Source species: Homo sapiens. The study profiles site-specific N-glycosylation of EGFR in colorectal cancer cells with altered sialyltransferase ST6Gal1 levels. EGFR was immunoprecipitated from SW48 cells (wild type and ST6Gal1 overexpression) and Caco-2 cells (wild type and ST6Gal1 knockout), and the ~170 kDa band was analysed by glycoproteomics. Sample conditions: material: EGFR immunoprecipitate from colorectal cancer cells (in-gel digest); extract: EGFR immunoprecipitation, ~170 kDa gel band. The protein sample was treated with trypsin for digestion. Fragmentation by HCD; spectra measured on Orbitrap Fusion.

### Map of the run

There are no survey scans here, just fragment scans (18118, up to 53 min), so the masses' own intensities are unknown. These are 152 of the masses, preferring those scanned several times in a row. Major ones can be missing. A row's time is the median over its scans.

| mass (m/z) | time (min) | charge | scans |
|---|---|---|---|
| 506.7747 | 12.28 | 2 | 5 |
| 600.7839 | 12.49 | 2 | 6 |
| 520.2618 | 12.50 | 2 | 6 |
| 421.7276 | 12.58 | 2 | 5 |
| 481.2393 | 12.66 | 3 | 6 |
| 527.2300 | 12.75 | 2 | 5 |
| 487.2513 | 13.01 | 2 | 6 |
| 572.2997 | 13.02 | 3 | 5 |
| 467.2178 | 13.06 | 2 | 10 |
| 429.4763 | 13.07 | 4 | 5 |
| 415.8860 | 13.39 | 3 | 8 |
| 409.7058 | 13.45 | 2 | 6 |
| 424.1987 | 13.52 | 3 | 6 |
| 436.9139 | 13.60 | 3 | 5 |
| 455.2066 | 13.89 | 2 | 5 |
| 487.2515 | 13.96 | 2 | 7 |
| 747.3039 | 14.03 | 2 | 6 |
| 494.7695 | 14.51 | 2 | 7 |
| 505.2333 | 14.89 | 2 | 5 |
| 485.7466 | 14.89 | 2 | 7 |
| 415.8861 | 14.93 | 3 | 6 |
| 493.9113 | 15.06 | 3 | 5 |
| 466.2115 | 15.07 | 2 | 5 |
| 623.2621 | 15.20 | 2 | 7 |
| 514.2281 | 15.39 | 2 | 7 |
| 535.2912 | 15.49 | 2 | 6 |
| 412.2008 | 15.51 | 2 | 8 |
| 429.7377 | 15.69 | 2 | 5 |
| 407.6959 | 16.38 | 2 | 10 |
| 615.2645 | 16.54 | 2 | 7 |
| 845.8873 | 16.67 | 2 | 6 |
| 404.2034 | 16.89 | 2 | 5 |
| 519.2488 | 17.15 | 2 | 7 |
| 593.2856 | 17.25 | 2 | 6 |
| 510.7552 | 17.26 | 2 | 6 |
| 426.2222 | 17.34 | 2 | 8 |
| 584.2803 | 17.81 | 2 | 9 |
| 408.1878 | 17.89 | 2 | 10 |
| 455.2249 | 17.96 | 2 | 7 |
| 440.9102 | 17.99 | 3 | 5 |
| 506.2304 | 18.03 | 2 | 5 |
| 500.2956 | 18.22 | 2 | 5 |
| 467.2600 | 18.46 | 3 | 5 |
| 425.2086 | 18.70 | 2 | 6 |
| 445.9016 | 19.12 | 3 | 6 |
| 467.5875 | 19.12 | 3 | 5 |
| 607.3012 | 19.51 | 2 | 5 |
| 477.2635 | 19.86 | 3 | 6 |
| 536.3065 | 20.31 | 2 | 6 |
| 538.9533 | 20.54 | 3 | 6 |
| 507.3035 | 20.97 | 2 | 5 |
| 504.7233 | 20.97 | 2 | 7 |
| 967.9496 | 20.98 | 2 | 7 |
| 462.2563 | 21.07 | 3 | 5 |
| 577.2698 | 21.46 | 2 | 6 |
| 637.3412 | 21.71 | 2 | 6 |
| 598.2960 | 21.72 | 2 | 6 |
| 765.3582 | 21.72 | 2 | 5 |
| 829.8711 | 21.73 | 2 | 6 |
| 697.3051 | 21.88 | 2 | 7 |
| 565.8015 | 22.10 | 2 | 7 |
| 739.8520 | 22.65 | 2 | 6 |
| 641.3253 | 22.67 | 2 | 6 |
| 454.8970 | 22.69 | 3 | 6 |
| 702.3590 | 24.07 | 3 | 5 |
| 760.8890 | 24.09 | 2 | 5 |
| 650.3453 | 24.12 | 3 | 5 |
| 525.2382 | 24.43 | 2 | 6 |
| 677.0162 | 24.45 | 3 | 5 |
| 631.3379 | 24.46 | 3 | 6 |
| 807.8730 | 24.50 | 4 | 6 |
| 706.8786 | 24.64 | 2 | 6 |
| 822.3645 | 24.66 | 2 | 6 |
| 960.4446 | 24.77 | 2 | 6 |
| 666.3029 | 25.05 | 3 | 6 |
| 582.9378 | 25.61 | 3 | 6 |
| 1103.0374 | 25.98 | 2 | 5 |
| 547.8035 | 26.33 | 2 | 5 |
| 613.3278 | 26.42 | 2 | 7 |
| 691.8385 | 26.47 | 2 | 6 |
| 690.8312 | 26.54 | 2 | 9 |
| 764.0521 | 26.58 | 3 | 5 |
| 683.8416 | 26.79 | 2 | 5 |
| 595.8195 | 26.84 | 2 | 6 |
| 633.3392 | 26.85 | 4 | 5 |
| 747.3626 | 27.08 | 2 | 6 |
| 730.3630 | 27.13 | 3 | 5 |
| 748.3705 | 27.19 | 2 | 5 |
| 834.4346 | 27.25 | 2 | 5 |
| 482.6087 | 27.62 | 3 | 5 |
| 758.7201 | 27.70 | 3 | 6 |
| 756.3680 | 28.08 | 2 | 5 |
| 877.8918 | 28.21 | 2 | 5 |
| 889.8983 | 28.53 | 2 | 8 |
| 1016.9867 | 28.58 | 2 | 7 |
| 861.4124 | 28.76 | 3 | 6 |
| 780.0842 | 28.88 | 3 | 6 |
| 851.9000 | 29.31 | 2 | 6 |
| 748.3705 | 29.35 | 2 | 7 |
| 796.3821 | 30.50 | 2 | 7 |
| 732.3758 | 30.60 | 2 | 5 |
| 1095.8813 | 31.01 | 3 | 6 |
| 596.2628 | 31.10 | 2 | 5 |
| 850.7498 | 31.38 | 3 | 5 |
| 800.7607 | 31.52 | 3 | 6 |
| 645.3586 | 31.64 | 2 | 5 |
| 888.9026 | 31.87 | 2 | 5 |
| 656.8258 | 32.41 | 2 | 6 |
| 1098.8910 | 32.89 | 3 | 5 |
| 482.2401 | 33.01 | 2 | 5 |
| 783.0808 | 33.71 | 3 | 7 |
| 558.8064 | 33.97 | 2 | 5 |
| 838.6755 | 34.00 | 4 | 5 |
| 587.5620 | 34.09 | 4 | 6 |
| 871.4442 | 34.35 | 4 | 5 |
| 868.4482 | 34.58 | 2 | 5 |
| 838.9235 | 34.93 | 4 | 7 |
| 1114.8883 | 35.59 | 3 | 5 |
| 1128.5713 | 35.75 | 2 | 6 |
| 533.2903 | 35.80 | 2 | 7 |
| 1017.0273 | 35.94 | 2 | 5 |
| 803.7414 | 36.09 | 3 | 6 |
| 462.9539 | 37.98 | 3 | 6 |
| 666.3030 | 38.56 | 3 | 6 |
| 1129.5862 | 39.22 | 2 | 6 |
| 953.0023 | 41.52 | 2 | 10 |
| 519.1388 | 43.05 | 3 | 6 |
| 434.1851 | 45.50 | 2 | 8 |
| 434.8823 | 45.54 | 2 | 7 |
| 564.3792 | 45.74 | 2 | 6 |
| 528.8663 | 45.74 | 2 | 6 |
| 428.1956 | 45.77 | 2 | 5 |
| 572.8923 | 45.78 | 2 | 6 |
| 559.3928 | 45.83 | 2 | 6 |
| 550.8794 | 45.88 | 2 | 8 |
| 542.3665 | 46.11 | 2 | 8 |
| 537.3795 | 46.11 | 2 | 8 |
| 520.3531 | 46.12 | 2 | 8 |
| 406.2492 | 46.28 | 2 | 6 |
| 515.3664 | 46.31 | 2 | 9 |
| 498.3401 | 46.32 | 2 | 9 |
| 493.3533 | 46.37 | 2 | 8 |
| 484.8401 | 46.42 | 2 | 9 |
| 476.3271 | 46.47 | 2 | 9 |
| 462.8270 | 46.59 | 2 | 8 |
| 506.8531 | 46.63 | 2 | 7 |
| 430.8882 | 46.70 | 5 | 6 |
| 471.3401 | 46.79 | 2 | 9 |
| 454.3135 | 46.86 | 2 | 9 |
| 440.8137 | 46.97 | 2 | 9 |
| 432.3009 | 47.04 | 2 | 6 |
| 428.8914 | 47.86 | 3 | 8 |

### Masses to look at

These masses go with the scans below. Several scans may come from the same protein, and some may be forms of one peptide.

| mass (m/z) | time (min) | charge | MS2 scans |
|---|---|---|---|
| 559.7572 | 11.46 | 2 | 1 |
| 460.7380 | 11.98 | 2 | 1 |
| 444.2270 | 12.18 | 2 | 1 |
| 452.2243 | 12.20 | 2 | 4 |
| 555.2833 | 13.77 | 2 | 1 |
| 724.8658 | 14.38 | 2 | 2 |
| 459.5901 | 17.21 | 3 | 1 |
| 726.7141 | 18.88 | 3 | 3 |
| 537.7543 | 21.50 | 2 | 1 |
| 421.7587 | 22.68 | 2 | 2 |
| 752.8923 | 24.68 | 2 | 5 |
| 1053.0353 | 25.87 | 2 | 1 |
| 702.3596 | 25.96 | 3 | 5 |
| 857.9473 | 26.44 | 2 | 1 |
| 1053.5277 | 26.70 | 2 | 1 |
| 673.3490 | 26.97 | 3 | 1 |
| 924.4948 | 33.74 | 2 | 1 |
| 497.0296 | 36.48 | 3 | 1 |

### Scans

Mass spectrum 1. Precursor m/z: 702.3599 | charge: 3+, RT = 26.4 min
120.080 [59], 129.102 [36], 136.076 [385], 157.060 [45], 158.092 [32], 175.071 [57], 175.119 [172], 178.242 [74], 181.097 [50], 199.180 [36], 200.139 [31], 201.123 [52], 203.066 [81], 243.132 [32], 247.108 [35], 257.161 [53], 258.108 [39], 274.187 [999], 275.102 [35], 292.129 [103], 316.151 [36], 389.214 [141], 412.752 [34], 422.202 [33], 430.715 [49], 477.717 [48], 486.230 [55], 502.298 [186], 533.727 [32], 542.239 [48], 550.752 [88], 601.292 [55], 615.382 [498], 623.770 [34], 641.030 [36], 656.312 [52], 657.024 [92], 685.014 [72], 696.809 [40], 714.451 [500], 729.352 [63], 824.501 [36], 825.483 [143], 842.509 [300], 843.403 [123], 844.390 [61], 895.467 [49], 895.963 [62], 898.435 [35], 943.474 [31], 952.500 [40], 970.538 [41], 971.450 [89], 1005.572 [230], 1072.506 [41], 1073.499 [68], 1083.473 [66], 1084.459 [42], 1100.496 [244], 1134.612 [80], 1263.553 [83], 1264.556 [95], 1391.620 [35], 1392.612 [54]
Ranking:
1) SDLERQNQEYQVLLDVR (firm, 99%)
Peaks accounted for: 274.187 (y2) | 714.451 (y6) | 615.382 (y5) | 136.076 (imm(Y)) | 842.509 (y7) | 1100.496 (b9) | 1005.572 (y8) | 502.298 (y4) | 175.119 (y1) | 825.483 (y7-NH3) | 389.214 (y3) | 843.403 (b7) | 292.129 (int(YQ)) | 1264.556 (b10 M+1) | 971.450 (b8) | 550.752 (b9++) | 1263.553 (b10) | 203.066 (b2) | 1134.612 (y9) | 1083.473 (b9-NH3) | 729.352 (b6) | 895.963 (y14++ M+1) | 175.071 (a2) | 601.292 (b5) | 486.230 (b8++) | 1392.612 (b11 M+1) | 257.161 (y2-NH3) | 895.467 (y14++) | 542.239 (b9-NH3++) | 477.717 (b8-NH3++) | 1072.506 (a9) | 258.108 (int(QE)) | 824.501 (y7-H2O) | 316.151 (b3) | 1391.620 (b11) | 412.752 (y7-H2O++) | 623.770 (b10-NH3++) | 422.202 (b7++) | 158.092 (y1-NH3) | 243.132 (int(LE))

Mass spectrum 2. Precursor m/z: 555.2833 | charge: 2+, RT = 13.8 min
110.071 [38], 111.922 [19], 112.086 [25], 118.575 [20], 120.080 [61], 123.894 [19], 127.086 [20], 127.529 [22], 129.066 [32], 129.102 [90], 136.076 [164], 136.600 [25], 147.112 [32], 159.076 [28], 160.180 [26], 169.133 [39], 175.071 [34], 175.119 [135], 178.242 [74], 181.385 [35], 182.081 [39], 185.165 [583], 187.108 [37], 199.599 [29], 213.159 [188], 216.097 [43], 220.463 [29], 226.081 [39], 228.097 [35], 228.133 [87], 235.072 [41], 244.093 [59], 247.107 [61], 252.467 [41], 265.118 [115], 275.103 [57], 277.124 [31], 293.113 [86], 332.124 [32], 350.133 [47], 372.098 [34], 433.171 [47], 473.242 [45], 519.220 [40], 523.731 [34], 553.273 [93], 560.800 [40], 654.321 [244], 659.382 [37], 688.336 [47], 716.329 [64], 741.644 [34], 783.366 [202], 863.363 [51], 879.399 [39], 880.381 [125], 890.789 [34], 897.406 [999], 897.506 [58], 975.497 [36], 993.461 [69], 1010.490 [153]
Ranking:
1) VLNETRSQY (firm, 99%)
Peaks accounted for: 897.406 (y7) | 185.165 (a2) | 654.321 (y5) | 783.366 (y6) | 213.159 (b2) | 136.076 (imm(Y)) | 1010.490 (y8) | 880.381 (y7-NH3) | 553.273 (y4) | 228.133 (int(LN)) | 293.113 (y2-NH3) | 993.461 (y8-NH3) | 244.093 (int(NE)) | 216.097 (int(SQ)) | 182.081 (y1) | 226.081 (int(NE-H2O)) | 879.399 (y7-H2O) | 112.086 (imm(R-NH3))

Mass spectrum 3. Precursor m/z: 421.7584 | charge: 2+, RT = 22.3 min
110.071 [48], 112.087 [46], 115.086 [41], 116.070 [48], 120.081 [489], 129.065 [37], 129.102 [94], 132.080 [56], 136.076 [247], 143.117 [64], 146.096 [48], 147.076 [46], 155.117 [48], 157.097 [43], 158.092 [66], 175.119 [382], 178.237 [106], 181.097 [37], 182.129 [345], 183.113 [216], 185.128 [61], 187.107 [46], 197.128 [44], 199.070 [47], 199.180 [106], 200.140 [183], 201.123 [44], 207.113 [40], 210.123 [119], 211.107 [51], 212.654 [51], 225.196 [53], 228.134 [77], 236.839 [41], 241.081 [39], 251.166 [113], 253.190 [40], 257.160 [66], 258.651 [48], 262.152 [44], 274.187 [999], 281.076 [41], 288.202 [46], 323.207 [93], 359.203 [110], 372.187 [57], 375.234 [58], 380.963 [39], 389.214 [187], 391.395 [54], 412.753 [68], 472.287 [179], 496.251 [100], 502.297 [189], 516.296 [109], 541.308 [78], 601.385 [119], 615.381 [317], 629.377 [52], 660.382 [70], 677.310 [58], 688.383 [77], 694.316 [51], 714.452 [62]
Against scan 1, this peptide measures about 1262.56 Da lighter. Recurring here: scan 1's y1, y2, y3, y4, y5 and y6.
Ranking:
1) QVLLDVR (firm, 99%)
Peaks accounted for: 274.187 (y2) | 175.119 (y1) | 615.381 (y5) | 502.297 (y4) | 389.214 (y3) | 200.140 (a2) | 210.123 (b2-H2O) | 323.207 (b3-H2O) | 228.134 (b2) | 412.753 (precursor-H2O++) | 158.092 (y1-NH3) | 257.160 (y2-NH3) | 714.452 (y6) | 372.187 (y3-NH3) | 211.107 (b2-NH3) | 112.087 (imm(R-NH3))

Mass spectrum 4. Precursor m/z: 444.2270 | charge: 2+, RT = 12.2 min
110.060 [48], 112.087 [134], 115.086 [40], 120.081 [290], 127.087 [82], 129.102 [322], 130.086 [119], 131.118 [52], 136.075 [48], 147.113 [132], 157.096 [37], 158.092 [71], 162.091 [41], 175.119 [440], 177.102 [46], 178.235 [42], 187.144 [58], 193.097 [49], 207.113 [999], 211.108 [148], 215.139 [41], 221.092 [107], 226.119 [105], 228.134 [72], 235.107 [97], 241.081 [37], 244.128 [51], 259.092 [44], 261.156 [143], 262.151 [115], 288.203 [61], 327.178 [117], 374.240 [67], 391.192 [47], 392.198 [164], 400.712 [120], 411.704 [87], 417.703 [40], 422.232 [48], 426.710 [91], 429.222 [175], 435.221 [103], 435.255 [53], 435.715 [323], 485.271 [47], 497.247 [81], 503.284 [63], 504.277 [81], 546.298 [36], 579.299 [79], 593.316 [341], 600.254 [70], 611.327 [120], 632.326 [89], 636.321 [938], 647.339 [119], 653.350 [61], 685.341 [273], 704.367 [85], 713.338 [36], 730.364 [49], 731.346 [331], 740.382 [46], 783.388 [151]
Ranking:
1) [Delta:H(2)C(2)]-QTEELNK (fair, 70%)
2) something unlisted (speculative, 30%)
Peaks accounted for: 435.715 (precursor-NH3++) | 129.102 (y1-H2O) | 261.156 (y2) | 147.113 (y1) | 130.086 (y1-NH3) | 435.221 (precursor-H2O++) | 632.326 (y5) | 127.087 (a1) | 228.134 (a2) | 374.240 (y3) | 503.284 (y4) | 244.128 (y2-NH3) | 485.271 (y4-H2O)

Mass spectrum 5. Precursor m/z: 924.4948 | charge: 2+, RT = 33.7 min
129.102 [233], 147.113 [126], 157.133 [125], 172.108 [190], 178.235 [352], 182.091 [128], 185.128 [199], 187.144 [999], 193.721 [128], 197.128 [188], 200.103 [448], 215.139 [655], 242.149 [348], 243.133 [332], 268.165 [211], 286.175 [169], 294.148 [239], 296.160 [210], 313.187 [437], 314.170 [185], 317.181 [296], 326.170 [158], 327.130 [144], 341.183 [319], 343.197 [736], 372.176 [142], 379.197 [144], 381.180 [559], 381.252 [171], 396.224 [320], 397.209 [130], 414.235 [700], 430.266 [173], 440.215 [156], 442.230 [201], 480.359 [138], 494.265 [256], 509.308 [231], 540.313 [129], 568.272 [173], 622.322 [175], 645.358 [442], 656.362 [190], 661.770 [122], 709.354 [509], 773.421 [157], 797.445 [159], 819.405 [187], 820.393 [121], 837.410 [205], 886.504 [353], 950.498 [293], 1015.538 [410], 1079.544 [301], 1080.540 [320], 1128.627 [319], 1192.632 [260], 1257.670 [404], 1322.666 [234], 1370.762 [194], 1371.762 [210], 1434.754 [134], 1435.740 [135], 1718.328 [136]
Ranking:
1) TLQALEIELQSQLAM[Dioxidation]K (good, 90%)
Peaks accounted for: 187.144 (a2) | 343.197 (b3) | 414.235 (b4) | 215.139 (b2) | 381.180 (y3) | 709.354 (y6) | 200.103 (int(QA)) | 313.187 (int(LQA)) | 242.149 (int(LQ)) | 243.133 (int(LE)) | 1080.540 (y9 M+1) | 396.224 (b4-H2O) | 1079.544 (y9) | 950.498 (y8) | 1192.632 (y10) | 494.265 (y4) | 129.102 (y1-H2O) | 509.308 (b5-H2O) | 296.160 (int(ALE-H2O)) | 837.410 (y7) | 442.230 (int(QALE)) | 185.128 (int(AL)) | 656.362 (b6) | 172.108 (int(QA-CO)) | 197.128 (b2-H2O) | 819.405 (y7-H2O) | 314.170 (int(ALE)) | 622.322 (y5) | 326.170 (b3-NH3) | 372.176 (int(EIE)) | 1434.754 (y12) | 397.209 (b4-NH3) | 147.113 (y1) | 157.133 (int(AL-CO)) | 820.393 (y7-NH3)

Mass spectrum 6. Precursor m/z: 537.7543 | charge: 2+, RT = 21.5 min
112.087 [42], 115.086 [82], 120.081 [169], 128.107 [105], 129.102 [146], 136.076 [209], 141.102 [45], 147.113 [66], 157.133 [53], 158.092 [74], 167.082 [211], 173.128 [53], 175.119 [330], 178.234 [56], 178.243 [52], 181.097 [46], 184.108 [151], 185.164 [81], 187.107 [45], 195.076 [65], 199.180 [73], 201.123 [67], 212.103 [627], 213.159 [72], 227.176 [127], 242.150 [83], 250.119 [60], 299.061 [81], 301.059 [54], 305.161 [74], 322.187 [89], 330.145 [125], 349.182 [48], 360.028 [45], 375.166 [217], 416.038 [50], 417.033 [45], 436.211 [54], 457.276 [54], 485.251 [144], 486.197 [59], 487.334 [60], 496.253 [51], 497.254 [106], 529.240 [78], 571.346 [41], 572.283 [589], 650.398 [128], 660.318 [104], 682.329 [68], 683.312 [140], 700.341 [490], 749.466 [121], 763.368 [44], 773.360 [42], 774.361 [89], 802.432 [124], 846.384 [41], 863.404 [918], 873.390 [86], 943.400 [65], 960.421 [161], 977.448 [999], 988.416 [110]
Ranking:
1) PNYQSYFR (firm, 99%)
Peaks accounted for: 977.448 (y7) | 863.404 (y6) | 212.103 (b2) | 572.283 (y4) | 700.341 (y5) | 175.119 (y1) | 375.166 (b3) | 136.076 (imm(Y)) | 120.081 (imm(F)) | 960.421 (y7-NH3) | 184.108 (a2) | 485.251 (y3) | 683.312 (y5-NH3) | 322.187 (y2) | 529.240 (precursor-NH3++) | 158.092 (y1-NH3) | 305.161 (y2-NH3) | 682.329 (y5-H2O) | 195.076 (b2-NH3) | 486.197 (b4-NH3) | 112.087 (imm(R-NH3)) | 846.384 (y6-NH3)

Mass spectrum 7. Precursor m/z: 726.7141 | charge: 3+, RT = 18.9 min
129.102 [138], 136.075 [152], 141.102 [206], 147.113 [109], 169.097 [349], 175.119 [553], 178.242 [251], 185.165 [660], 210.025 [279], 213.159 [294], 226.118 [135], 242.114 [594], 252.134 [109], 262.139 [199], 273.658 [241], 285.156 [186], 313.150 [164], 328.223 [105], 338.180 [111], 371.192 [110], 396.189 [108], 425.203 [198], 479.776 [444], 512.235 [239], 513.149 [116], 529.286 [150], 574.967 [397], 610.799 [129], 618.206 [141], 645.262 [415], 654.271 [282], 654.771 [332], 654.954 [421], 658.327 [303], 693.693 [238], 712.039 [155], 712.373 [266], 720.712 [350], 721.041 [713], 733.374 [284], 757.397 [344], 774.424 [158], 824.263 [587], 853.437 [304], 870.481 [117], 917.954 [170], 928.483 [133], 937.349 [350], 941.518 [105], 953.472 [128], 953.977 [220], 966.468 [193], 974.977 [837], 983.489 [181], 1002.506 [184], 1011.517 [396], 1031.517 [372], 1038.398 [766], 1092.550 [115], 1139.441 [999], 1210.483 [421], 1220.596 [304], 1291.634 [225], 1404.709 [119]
Ranking:
1) VLNETRSQYEALVETNRR (firm, 99%)
Peaks accounted for: 974.977 (y16-NH3++) | 721.041 (precursor-NH3+++) | 185.165 (a2) | 175.119 (y1) | 479.776 (y8++) | 1031.517 (y17-NH3++) | 720.712 (precursor-H2O+++) | 757.397 (y6-NH3) | 853.437 (y14-NH3++) | 1220.596 (b10) | 658.327 (y5-NH3) | 213.159 (b2) | 733.374 (y12++) | 273.658 (y4++) | 693.693 (y17+++) | 1291.634 (b11) | 1002.506 (b17++) | 983.489 (y16++) | 917.954 (y15-NH3++) | 774.424 (y6) | 136.075 (imm(Y)) | 529.286 (y4-NH3) | 928.483 (b8) | 610.799 (b10++) | 1404.709 (b12) | 870.481 (y7-NH3) | 338.180 (y5++) | 941.518 (y8-NH3)

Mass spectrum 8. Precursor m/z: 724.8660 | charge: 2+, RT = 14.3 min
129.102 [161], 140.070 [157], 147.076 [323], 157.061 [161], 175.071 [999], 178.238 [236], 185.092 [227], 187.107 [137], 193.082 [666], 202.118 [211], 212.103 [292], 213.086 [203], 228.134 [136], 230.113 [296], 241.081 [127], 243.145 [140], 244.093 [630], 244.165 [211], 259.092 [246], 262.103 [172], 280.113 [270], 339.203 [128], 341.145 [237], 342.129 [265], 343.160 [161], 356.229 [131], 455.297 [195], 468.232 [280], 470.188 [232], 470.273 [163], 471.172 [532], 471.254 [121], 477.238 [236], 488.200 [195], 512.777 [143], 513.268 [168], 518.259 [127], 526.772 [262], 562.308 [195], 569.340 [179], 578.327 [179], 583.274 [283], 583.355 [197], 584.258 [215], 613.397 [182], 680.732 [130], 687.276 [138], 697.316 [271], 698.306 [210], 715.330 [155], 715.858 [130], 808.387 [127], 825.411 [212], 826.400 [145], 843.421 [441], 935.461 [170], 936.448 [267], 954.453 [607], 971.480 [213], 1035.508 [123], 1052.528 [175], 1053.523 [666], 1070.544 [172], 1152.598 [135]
Ranking:
1) QTEELNKQVVSSS (firm, 99%)
Peaks accounted for: 175.071 (y2-H2O) | 193.082 (y2) | 1053.523 (b9-NH3) | 954.453 (b8-NH3) | 471.172 (b4-NH3) | 843.421 (b7) | 230.113 (b2) | 212.103 (b2-H2O) | 583.274 (b5-H2O) | 697.316 (b6-H2O) | 280.113 (y3) | 342.129 (b3-NH3) | 526.772 (b9-H2O++) | 259.092 (int(EE)) | 341.145 (b3-H2O) | 477.238 (b8-H2O++) | 470.188 (b4-H2O) | 584.258 (b5-NH3) | 971.480 (b8) | 825.411 (b7-H2O) | 202.118 (a2) | 698.306 (b6-NH3) | 213.086 (b2-NH3) | 455.297 (int(KQVV)) | 488.200 (b4) | 1052.528 (b9-H2O) | 1070.544 (b9) | 262.103 (y3-H2O) | 470.273 (int(NKQV)) | 715.330 (b6) | 826.400 (b7-NH3) | 243.145 (int(NK)) | 187.107 (int(VS)) | 228.134 (int(LN)) | 1152.598 (b10-NH3) | 356.229 (int(LNK)) | 715.858 (precursor-H2O++) | 241.081 (int(EE-H2O))

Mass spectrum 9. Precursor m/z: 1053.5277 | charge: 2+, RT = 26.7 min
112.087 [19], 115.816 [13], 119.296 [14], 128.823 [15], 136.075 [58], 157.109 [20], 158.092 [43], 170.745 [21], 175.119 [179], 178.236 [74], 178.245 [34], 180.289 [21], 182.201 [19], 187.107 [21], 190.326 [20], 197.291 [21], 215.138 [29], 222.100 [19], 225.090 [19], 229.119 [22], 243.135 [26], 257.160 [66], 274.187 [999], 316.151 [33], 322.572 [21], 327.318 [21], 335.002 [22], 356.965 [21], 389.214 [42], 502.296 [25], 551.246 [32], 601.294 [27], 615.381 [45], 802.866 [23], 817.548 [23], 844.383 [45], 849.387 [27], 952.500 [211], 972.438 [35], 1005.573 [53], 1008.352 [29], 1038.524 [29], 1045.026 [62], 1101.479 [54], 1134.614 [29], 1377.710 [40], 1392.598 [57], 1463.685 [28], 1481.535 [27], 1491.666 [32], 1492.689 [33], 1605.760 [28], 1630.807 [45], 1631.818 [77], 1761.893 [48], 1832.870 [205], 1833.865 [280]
Relative to scan 1, the neutral mass is about 0.98 Da heavier. Shared peaks include that scan's b5, y1, y2, y3, y4, y5, y8 and y9. Shifted by that mass, divided by the ion's charge: that scan's b7 to 844.383, b8 to 972.438, b9 to 1101.479, b9++ to 551.246, b11 to 1392.598.
Ranking:
1) SDLERQN[Deamidated]QEYQVLLDVR (good, 85%)
2) SDLERQ[Deamidated]NQEYQVLLDVR (speculative, 10%)
Fragments explained for the first candidate: 274.187 (y2) | 1833.865 (b15 M+1) | 952.500 (y15++) | 1832.870 (b15) | 175.119 (y1) | 257.160 (y2-NH3) | 1045.026 (precursor-NH3++) | 136.075 (imm(Y)) | 1392.598 (b11) | 1101.479 (b9) | 1005.573 (y8) | 615.381 (y5) | 844.383 (b7) | 158.092 (y1-NH3) | 389.214 (y3) | 1377.710 (y11) | 972.438 (b8) | 316.151 (b3) | 1491.666 (b12) | 551.246 (b9++) | 1134.614 (y9) | 215.138 (int(LE-CO)) | 1463.685 (a12) | 601.294 (b5) | 243.135 (int(LE)) | 502.296 (y4) | 229.119 (int(DL)) | 157.109 (y1-H2O) | 112.087 (imm(R-NH3))

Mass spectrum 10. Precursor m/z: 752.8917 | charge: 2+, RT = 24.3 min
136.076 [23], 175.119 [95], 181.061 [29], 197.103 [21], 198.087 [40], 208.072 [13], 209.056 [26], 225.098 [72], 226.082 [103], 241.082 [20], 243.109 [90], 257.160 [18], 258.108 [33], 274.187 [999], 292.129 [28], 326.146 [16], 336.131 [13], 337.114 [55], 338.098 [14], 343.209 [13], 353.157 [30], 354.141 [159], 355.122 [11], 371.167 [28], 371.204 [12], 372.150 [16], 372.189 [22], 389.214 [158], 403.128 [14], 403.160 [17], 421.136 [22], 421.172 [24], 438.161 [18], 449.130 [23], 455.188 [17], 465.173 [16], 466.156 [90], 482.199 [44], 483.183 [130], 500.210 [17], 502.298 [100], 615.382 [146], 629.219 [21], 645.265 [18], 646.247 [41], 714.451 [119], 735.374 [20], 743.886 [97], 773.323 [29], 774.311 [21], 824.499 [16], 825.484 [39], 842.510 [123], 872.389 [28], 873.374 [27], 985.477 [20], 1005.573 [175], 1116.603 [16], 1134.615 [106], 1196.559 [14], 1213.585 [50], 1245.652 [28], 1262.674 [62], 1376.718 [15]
Relative to scan 1, the neutral mass is about 600.29 Da lighter. Recurring here: scan 1's y2, y3, y4, y5, y6, y7, y8 and y9. Shifted by that mass: scan 1's b7 to 243.109 (b2 here), b8 to 371.167 (b3 here), b9 to 500.210 (b4 here).
Ranking:
1) QNQEYQVLLDVR (firm, 99%)
Peaks accounted for: 274.187 (y2) | 1005.573 (y8) | 354.141 (b3-NH3) | 389.214 (y3) | 615.382 (y5) | 483.183 (b4-NH3) | 842.510 (y7) | 714.451 (y6) | 1134.615 (y9) | 226.082 (b2-NH3) | 502.298 (y4) | 743.886 (precursor-H2O++) | 175.119 (y1) | 243.109 (b2) | 225.098 (b2-H2O) | 1262.674 (y10) | 1213.585 (b10-H2O) | 482.199 (b4-H2O) | 646.247 (b5-NH3) | 825.484 (y7-NH3) | 258.108 (int(QE)) | 353.157 (b3-H2O) | 773.323 (b6-H2O) | 872.389 (b7-H2O) | 371.167 (b3) | 1245.652 (y10-NH3) | 292.129 (int(YQ)) | 873.374 (b7-NH3) | 421.172 (int(QEY)) | 136.076 (imm(Y)) | 372.189 (y3-NH3) | 774.311 (b6-NH3) | 985.477 (b8-H2O) | 645.265 (b5-H2O) | 257.160 (y2-NH3) | 403.160 (int(QEY-H2O)) | 500.210 (b4) | 1116.603 (y9-H2O) | 824.499 (y7-H2O) | 372.150 (int(NQE)) | 1376.718 (y11) | 371.204 (y3-H2O)

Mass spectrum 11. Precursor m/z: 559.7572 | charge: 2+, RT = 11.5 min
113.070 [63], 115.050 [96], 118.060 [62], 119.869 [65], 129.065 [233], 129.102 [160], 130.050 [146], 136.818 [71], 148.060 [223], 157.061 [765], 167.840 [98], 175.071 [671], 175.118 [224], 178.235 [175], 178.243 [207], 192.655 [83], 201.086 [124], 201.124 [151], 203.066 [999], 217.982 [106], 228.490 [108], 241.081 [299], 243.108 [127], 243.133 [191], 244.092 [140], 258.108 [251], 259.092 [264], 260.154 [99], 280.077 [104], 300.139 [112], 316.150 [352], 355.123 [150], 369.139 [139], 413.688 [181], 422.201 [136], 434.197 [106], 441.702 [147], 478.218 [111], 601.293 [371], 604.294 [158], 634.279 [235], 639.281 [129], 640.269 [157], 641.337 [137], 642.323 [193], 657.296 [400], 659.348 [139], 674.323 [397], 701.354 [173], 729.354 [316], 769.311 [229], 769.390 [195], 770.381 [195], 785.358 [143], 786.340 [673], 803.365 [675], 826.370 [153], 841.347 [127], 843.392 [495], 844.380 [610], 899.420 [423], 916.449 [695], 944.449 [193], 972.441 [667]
Against scan 1, this peptide measures about 986.56 Da lighter. Shared peaks include scan 1's b2, b3, b5, b6, b7 and b7++.
Ranking:
1) SDLERQNQE (firm, 99%)
Peaks accounted for: 203.066 (b2) | 916.449 (y7) | 803.365 (y6) | 786.340 (y6-NH3) | 175.071 (a2) | 843.392 (b7) | 899.420 (y7-NH3) | 657.296 (y5-NH3) | 674.323 (y5) | 601.293 (b5) | 316.150 (b3) | 729.354 (b6) | 259.092 (y2-NH3) | 258.108 (y2-H2O) | 148.060 (y1) | 243.133 (int(LE)) | 413.688 (b7-NH3++) | 701.354 (a6) | 826.370 (b7-NH3) | 130.050 (y1-H2O) | 785.358 (y6-H2O) | 422.201 (b7++) | 243.108 (int(QN))

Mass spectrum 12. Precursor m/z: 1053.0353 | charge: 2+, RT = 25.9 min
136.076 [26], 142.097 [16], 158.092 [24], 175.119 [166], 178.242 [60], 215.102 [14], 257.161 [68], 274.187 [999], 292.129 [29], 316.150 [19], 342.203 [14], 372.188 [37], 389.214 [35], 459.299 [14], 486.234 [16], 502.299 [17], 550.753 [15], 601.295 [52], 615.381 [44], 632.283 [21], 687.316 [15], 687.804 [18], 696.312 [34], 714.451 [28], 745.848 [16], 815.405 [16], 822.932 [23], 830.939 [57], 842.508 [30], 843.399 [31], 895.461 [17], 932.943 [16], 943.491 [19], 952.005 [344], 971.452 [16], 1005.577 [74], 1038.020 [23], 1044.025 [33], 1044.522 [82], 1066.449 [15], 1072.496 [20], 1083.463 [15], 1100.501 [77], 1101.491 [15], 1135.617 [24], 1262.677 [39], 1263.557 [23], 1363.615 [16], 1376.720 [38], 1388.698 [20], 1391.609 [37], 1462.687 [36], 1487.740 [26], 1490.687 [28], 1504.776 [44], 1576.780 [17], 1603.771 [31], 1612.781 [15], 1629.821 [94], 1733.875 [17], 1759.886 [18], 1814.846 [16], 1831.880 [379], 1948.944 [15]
Same neutral mass as scan 1, at another charge. Recurring here: scan 1's y2, y3, y4, y5, y6, y7, y8 and y14++.
Ranking:
1) SDLERQNQEYQVLLDVR (firm, 99%)
Peaks accounted for: 274.187 (y2) | 1831.880 (b15) | 952.005 (y15++) | 175.119 (y1) | 1044.522 (precursor-NH3++) | 1100.501 (b9) | 1005.577 (y8) | 257.161 (y2-NH3) | 830.939 (y13++) | 601.295 (b5) | 615.381 (y5) | 1504.776 (y12) | 1262.677 (y10) | 1376.720 (y11) | 372.188 (y3-NH3) | 1391.609 (b11) | 1462.687 (a12) | 389.214 (y3) | 696.312 (b11++) | 1044.025 (precursor-H2O++) | 1603.771 (b13) | 843.399 (b7) | 842.508 (y7) | 292.129 (int(YQ)) | 1490.687 (b12) | 714.451 (y6) | 136.076 (imm(Y)) | 1487.740 (y12-NH3) | 158.092 (y1-NH3) | 1263.557 (b10) | 632.283 (b10++) | 1072.496 (a9) | 316.150 (b3) | 943.491 (y15-NH3++) | 687.804 (b11-NH3++) | 502.299 (y4) | 895.461 (y14++) | 815.405 (a7) | 971.452 (b8) | 745.848 (b12++) | 1814.846 (b15-NH3) | 486.234 (b8++) | 1083.463 (b9-NH3) | 550.753 (b9++) | 687.316 (b11-H2O++) | 342.203 (int(LLD)) | 215.102 (int(DV))

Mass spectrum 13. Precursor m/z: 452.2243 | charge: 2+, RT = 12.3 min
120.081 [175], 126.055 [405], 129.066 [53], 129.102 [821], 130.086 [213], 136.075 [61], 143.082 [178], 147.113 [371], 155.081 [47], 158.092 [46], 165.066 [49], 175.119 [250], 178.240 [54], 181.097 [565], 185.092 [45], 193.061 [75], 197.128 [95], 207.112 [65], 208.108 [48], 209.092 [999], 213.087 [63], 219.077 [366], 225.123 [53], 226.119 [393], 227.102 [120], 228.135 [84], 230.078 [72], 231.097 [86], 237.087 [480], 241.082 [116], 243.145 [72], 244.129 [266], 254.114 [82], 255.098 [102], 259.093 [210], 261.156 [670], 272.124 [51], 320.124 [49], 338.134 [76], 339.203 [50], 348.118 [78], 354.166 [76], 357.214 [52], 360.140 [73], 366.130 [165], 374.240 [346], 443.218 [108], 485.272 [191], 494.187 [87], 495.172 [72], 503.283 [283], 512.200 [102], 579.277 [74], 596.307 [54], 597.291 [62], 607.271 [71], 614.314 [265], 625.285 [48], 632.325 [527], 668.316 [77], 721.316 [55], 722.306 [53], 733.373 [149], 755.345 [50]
Ranking:
1) [Acetyl]-QTEELNK (good, 90%)
Peaks accounted for: 129.102 (y1-H2O) | 261.156 (y2) | 632.325 (y5) | 147.113 (y1) | 374.240 (y3) | 503.283 (y4) | 244.129 (a2) | 614.314 (y5-H2O) | 130.086 (y1-NH3) | 485.272 (y4-H2O) | 143.082 (a1) | 733.373 (y6) | 443.218 (precursor-H2O++) | 512.200 (b4-H2O) | 255.098 (b2-NH3) | 254.114 (b2-H2O) | 360.140 (int(TEE)) | 243.145 (y2-H2O) | 357.214 (y3-NH3) | 272.124 (b2) | 625.285 (b5-H2O)

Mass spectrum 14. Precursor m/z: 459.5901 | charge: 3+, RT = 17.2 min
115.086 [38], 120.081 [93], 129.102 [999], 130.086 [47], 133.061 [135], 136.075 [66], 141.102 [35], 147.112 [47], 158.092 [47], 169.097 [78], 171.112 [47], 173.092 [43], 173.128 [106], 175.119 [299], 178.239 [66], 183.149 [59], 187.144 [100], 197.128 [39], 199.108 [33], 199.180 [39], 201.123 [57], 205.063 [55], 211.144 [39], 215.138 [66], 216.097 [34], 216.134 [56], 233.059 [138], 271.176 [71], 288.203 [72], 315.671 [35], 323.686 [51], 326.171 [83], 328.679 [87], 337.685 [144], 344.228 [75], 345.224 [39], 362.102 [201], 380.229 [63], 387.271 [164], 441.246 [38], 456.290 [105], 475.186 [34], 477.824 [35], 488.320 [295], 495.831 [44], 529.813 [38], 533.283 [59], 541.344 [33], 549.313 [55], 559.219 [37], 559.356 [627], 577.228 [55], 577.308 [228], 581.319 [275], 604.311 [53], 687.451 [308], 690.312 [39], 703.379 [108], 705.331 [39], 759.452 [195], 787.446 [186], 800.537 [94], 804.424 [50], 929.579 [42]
Ranking:
1) SKCEEIKATVIR (firm, 98%)
Peaks accounted for: 559.356 (y5) | 687.451 (y6) | 175.119 (y1) | 488.320 (y4) | 581.319 (y10++) | 362.102 (int(CEE)) | 387.271 (y3) | 456.290 (y8-H2O++) | 800.537 (y7) | 344.228 (y6++) | 288.203 (y2) | 271.176 (y2-NH3) | 216.134 (b2) | 577.228 (b5) | 158.092 (y1-NH3) | 929.579 (y8) | 690.312 (b6) | 529.813 (y9++) | 559.219 (b5-H2O) | 475.186 (int(CEEI)) | 541.344 (y5-H2O) | 199.108 (b2-NH3)

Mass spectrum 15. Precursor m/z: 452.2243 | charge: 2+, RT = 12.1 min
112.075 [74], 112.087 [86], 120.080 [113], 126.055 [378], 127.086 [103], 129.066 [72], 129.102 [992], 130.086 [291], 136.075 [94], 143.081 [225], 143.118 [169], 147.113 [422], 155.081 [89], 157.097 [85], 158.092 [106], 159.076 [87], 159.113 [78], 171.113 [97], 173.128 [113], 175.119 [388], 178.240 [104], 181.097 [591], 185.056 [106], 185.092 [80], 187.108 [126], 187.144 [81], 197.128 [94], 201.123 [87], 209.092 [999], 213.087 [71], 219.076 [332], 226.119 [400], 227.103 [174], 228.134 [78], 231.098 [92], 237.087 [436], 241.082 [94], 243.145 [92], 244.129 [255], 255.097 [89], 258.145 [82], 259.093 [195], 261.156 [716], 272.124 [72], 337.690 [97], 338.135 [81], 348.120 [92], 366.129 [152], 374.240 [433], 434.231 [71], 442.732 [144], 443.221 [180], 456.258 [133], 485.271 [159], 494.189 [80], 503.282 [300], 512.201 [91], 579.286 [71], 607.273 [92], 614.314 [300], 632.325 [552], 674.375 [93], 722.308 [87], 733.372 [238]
Same precursor as scan 13 and at about the same time. The peaks in common include that scan's b2, y1, y2, y3, y4, y5 and y6.
Ranking:
1) [Acetyl]-QTEELNK (good, 90%)
Peaks accounted for: 129.102 (y1-H2O) | 261.156 (y2) | 632.325 (y5) | 374.240 (y3) | 147.113 (y1) | 503.282 (y4) | 614.314 (y5-H2O) | 130.086 (y1-NH3) | 244.129 (a2) | 733.372 (y6) | 143.081 (a1) | 443.221 (precursor-H2O++) | 485.271 (y4-H2O) | 243.145 (y2-H2O) | 512.201 (b4-H2O) | 255.097 (b2-NH3) | 272.124 (b2)

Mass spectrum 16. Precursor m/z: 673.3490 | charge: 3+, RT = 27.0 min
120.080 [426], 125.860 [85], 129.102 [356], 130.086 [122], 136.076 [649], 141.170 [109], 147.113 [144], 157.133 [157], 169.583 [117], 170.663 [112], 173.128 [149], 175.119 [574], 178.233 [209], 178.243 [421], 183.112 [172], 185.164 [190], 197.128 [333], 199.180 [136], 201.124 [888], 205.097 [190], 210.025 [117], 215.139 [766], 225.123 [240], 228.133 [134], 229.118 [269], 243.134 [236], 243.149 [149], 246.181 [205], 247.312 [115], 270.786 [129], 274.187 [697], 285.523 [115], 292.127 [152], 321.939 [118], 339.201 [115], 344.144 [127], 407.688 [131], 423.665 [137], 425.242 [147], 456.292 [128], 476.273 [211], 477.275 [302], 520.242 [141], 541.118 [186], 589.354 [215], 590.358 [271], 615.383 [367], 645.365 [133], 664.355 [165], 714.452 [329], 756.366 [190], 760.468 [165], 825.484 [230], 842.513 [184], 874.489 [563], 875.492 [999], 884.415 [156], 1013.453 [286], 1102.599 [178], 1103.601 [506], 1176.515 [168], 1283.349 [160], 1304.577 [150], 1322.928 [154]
Against scan 12, this peptide measures about 87.03 Da lighter. Recurring here: that scan's y1, y2, y5, y6 and y7. Moved by the same mass: that scan's b3 to 229.118 (b2 here), b7 to 756.366 (b6 here), b8 to 884.415 (b7 here), b9 to 1013.453 (b8 here), b10 to 1176.515 (b9 here).
Ranking:
1) DLERQNQEYQVLLDVR (firm, 99%)
Peaks accounted for: 201.124 (a2) | 274.187 (y2) | 136.076 (imm(Y)) | 175.119 (y1) | 615.383 (y5) | 714.452 (y6) | 1013.453 (b8) | 229.118 (b2) | 825.484 (y7-NH3) | 756.366 (b6) | 842.513 (y7) | 1176.515 (b9) | 884.415 (b7) | 1304.577 (b10) | 520.242 (int(EYQV))

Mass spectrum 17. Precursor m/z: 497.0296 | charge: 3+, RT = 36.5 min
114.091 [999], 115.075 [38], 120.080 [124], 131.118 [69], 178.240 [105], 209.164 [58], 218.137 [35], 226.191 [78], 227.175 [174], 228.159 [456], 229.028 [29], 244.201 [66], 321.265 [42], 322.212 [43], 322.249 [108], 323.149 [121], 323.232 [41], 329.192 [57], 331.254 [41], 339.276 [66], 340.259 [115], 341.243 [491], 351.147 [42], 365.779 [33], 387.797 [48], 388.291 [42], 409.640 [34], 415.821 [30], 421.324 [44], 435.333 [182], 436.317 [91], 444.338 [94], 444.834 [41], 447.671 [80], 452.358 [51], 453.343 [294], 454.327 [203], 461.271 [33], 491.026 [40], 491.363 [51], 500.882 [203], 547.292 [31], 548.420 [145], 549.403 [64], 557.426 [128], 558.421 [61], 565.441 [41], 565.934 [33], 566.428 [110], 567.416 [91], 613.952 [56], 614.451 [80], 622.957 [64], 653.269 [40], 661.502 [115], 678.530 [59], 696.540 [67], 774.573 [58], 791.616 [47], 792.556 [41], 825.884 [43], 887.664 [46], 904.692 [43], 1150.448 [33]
Ranking: unknown

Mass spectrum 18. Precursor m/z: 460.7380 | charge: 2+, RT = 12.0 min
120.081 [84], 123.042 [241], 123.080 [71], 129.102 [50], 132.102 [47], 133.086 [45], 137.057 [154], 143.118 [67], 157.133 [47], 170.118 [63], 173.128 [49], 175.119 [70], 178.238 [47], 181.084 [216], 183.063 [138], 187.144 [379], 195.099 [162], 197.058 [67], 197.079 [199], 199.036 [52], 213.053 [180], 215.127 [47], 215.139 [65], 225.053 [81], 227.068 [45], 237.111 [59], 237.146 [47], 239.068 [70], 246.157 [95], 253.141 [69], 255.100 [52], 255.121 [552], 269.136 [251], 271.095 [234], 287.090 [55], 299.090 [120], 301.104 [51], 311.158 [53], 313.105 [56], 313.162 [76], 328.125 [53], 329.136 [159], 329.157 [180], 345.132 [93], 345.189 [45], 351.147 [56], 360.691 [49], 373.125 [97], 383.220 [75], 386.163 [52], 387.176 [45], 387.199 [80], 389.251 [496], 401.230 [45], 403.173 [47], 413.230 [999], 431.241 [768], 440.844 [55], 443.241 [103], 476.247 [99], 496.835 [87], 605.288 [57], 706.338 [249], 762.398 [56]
Ranking:
1) TLTETEAR (fair, 70%)
2) something unlisted (speculative, 30%)
Peaks accounted for: 187.144 (a2) | 706.338 (y6) | 476.247 (y4) | 246.157 (y2) | 175.119 (y1) | 215.139 (b2) | 605.288 (y5)

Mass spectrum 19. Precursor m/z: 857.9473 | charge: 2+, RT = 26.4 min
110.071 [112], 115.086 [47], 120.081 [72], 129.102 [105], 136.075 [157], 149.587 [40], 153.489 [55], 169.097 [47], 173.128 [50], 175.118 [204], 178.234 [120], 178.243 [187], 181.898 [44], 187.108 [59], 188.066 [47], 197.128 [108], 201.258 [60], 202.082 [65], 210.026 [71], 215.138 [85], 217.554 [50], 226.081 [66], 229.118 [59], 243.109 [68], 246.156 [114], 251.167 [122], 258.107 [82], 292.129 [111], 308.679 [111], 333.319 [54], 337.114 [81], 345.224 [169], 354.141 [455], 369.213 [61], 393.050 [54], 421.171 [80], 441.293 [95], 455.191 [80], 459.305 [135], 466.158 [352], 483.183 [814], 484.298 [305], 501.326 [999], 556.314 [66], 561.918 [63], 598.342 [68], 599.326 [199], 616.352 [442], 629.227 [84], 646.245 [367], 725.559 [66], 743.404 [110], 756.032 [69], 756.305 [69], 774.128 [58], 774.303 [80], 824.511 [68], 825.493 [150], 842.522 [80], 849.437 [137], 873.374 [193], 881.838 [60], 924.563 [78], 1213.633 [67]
Ranking:
1) [Gln->pyro-Glu]-QNQEYQVLLDVRAR (firm, 99%)
Peaks accounted for: 501.326 (y4) | 483.183 (b4) | 354.141 (b3) | 616.352 (y5) | 646.245 (b5) | 466.158 (b4-NH3) | 484.298 (y4-NH3) | 175.118 (y1) | 599.326 (y5-NH3) | 873.374 (b7) | 136.075 (imm(Y)) | 825.493 (y7-NH3) | 849.437 (precursor-NH3++) | 246.156 (y2) | 292.129 (int(YQ)) | 629.227 (b5-NH3) | 258.107 (int(QE)) | 337.114 (b3-NH3) | 421.171 (int(QEY)) | 774.303 (b6) | 455.191 (a4) | 842.522 (y7) | 924.563 (y8-NH3) | 243.109 (int(NQ)) | 598.342 (y5-H2O) | 824.511 (y7-H2O) | 226.081 (b2) | 229.118 (int(LD))

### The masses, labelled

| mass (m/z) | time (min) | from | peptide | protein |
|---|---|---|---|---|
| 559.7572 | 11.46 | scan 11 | SDLERQNQE | KRT31 (or a close relative), a contaminant |
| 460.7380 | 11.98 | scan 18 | TLTETEAR (uncertain) | - |
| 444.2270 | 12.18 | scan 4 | [Delta:H(2)C(2)]-QTEELNK (uncertain) | KRT31 (or a close relative), a contaminant, if the peptide is right |
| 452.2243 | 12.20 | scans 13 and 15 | [Acetyl]-QTEELNK | KRT31 (or a close relative), a contaminant |
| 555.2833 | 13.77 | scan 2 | VLNETRSQY | KRT31 (or a close relative), a contaminant |
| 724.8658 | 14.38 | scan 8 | QTEELNKQVVSSS | KRT31 (or a close relative), a contaminant |
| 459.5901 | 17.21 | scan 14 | SKCEEIKATVIR | - |
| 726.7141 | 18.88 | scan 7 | VLNETRSQYEALVETNRR | KRT31 (or a close relative), a contaminant |
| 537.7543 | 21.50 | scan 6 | PNYQSYFR | - |
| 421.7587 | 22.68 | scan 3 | QVLLDVR | KRT31 (or a close relative), a contaminant |
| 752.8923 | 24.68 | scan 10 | QNQEYQVLLDVR | KRT31 (or a close relative), a contaminant |
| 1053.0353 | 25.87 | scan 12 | SDLERQNQEYQVLLDVR | KRT31 (or a close relative), a contaminant |
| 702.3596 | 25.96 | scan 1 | SDLERQNQEYQVLLDVR | KRT31 (or a close relative), a contaminant |
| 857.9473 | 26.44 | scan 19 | [Gln->pyro-Glu]-QNQEYQVLLDVRAR | KRT31 (or a close relative), a contaminant |
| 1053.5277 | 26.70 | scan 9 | SDLERQN[Deamidated]QEYQVLLDVR (site uncertain) | KRT31 (or a close relative), a contaminant |
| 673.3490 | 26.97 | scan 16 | DLERQNQEYQVLLDVR | KRT31 (or a close relative), a contaminant |
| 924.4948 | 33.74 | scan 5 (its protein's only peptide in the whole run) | TLQALEIELQSQLAM[Dioxidation]K | KRT24 (or a close relative), a contaminant (rests on one peptide) |
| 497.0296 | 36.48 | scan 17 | unassigned | - |

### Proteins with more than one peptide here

- Scans 1, 2, 3, 7, 8, 9, 10, 11, 12, 13, 15, 16 and 19: 10 peptides of Keratin, type I cuticular Ha1 (KRT31, Q15323), a common contaminant. These scans cover residues 224-241, 250-262 and 330-348 of its 416 residues. Each could also come from a close relative. Scan 4 may belong here too.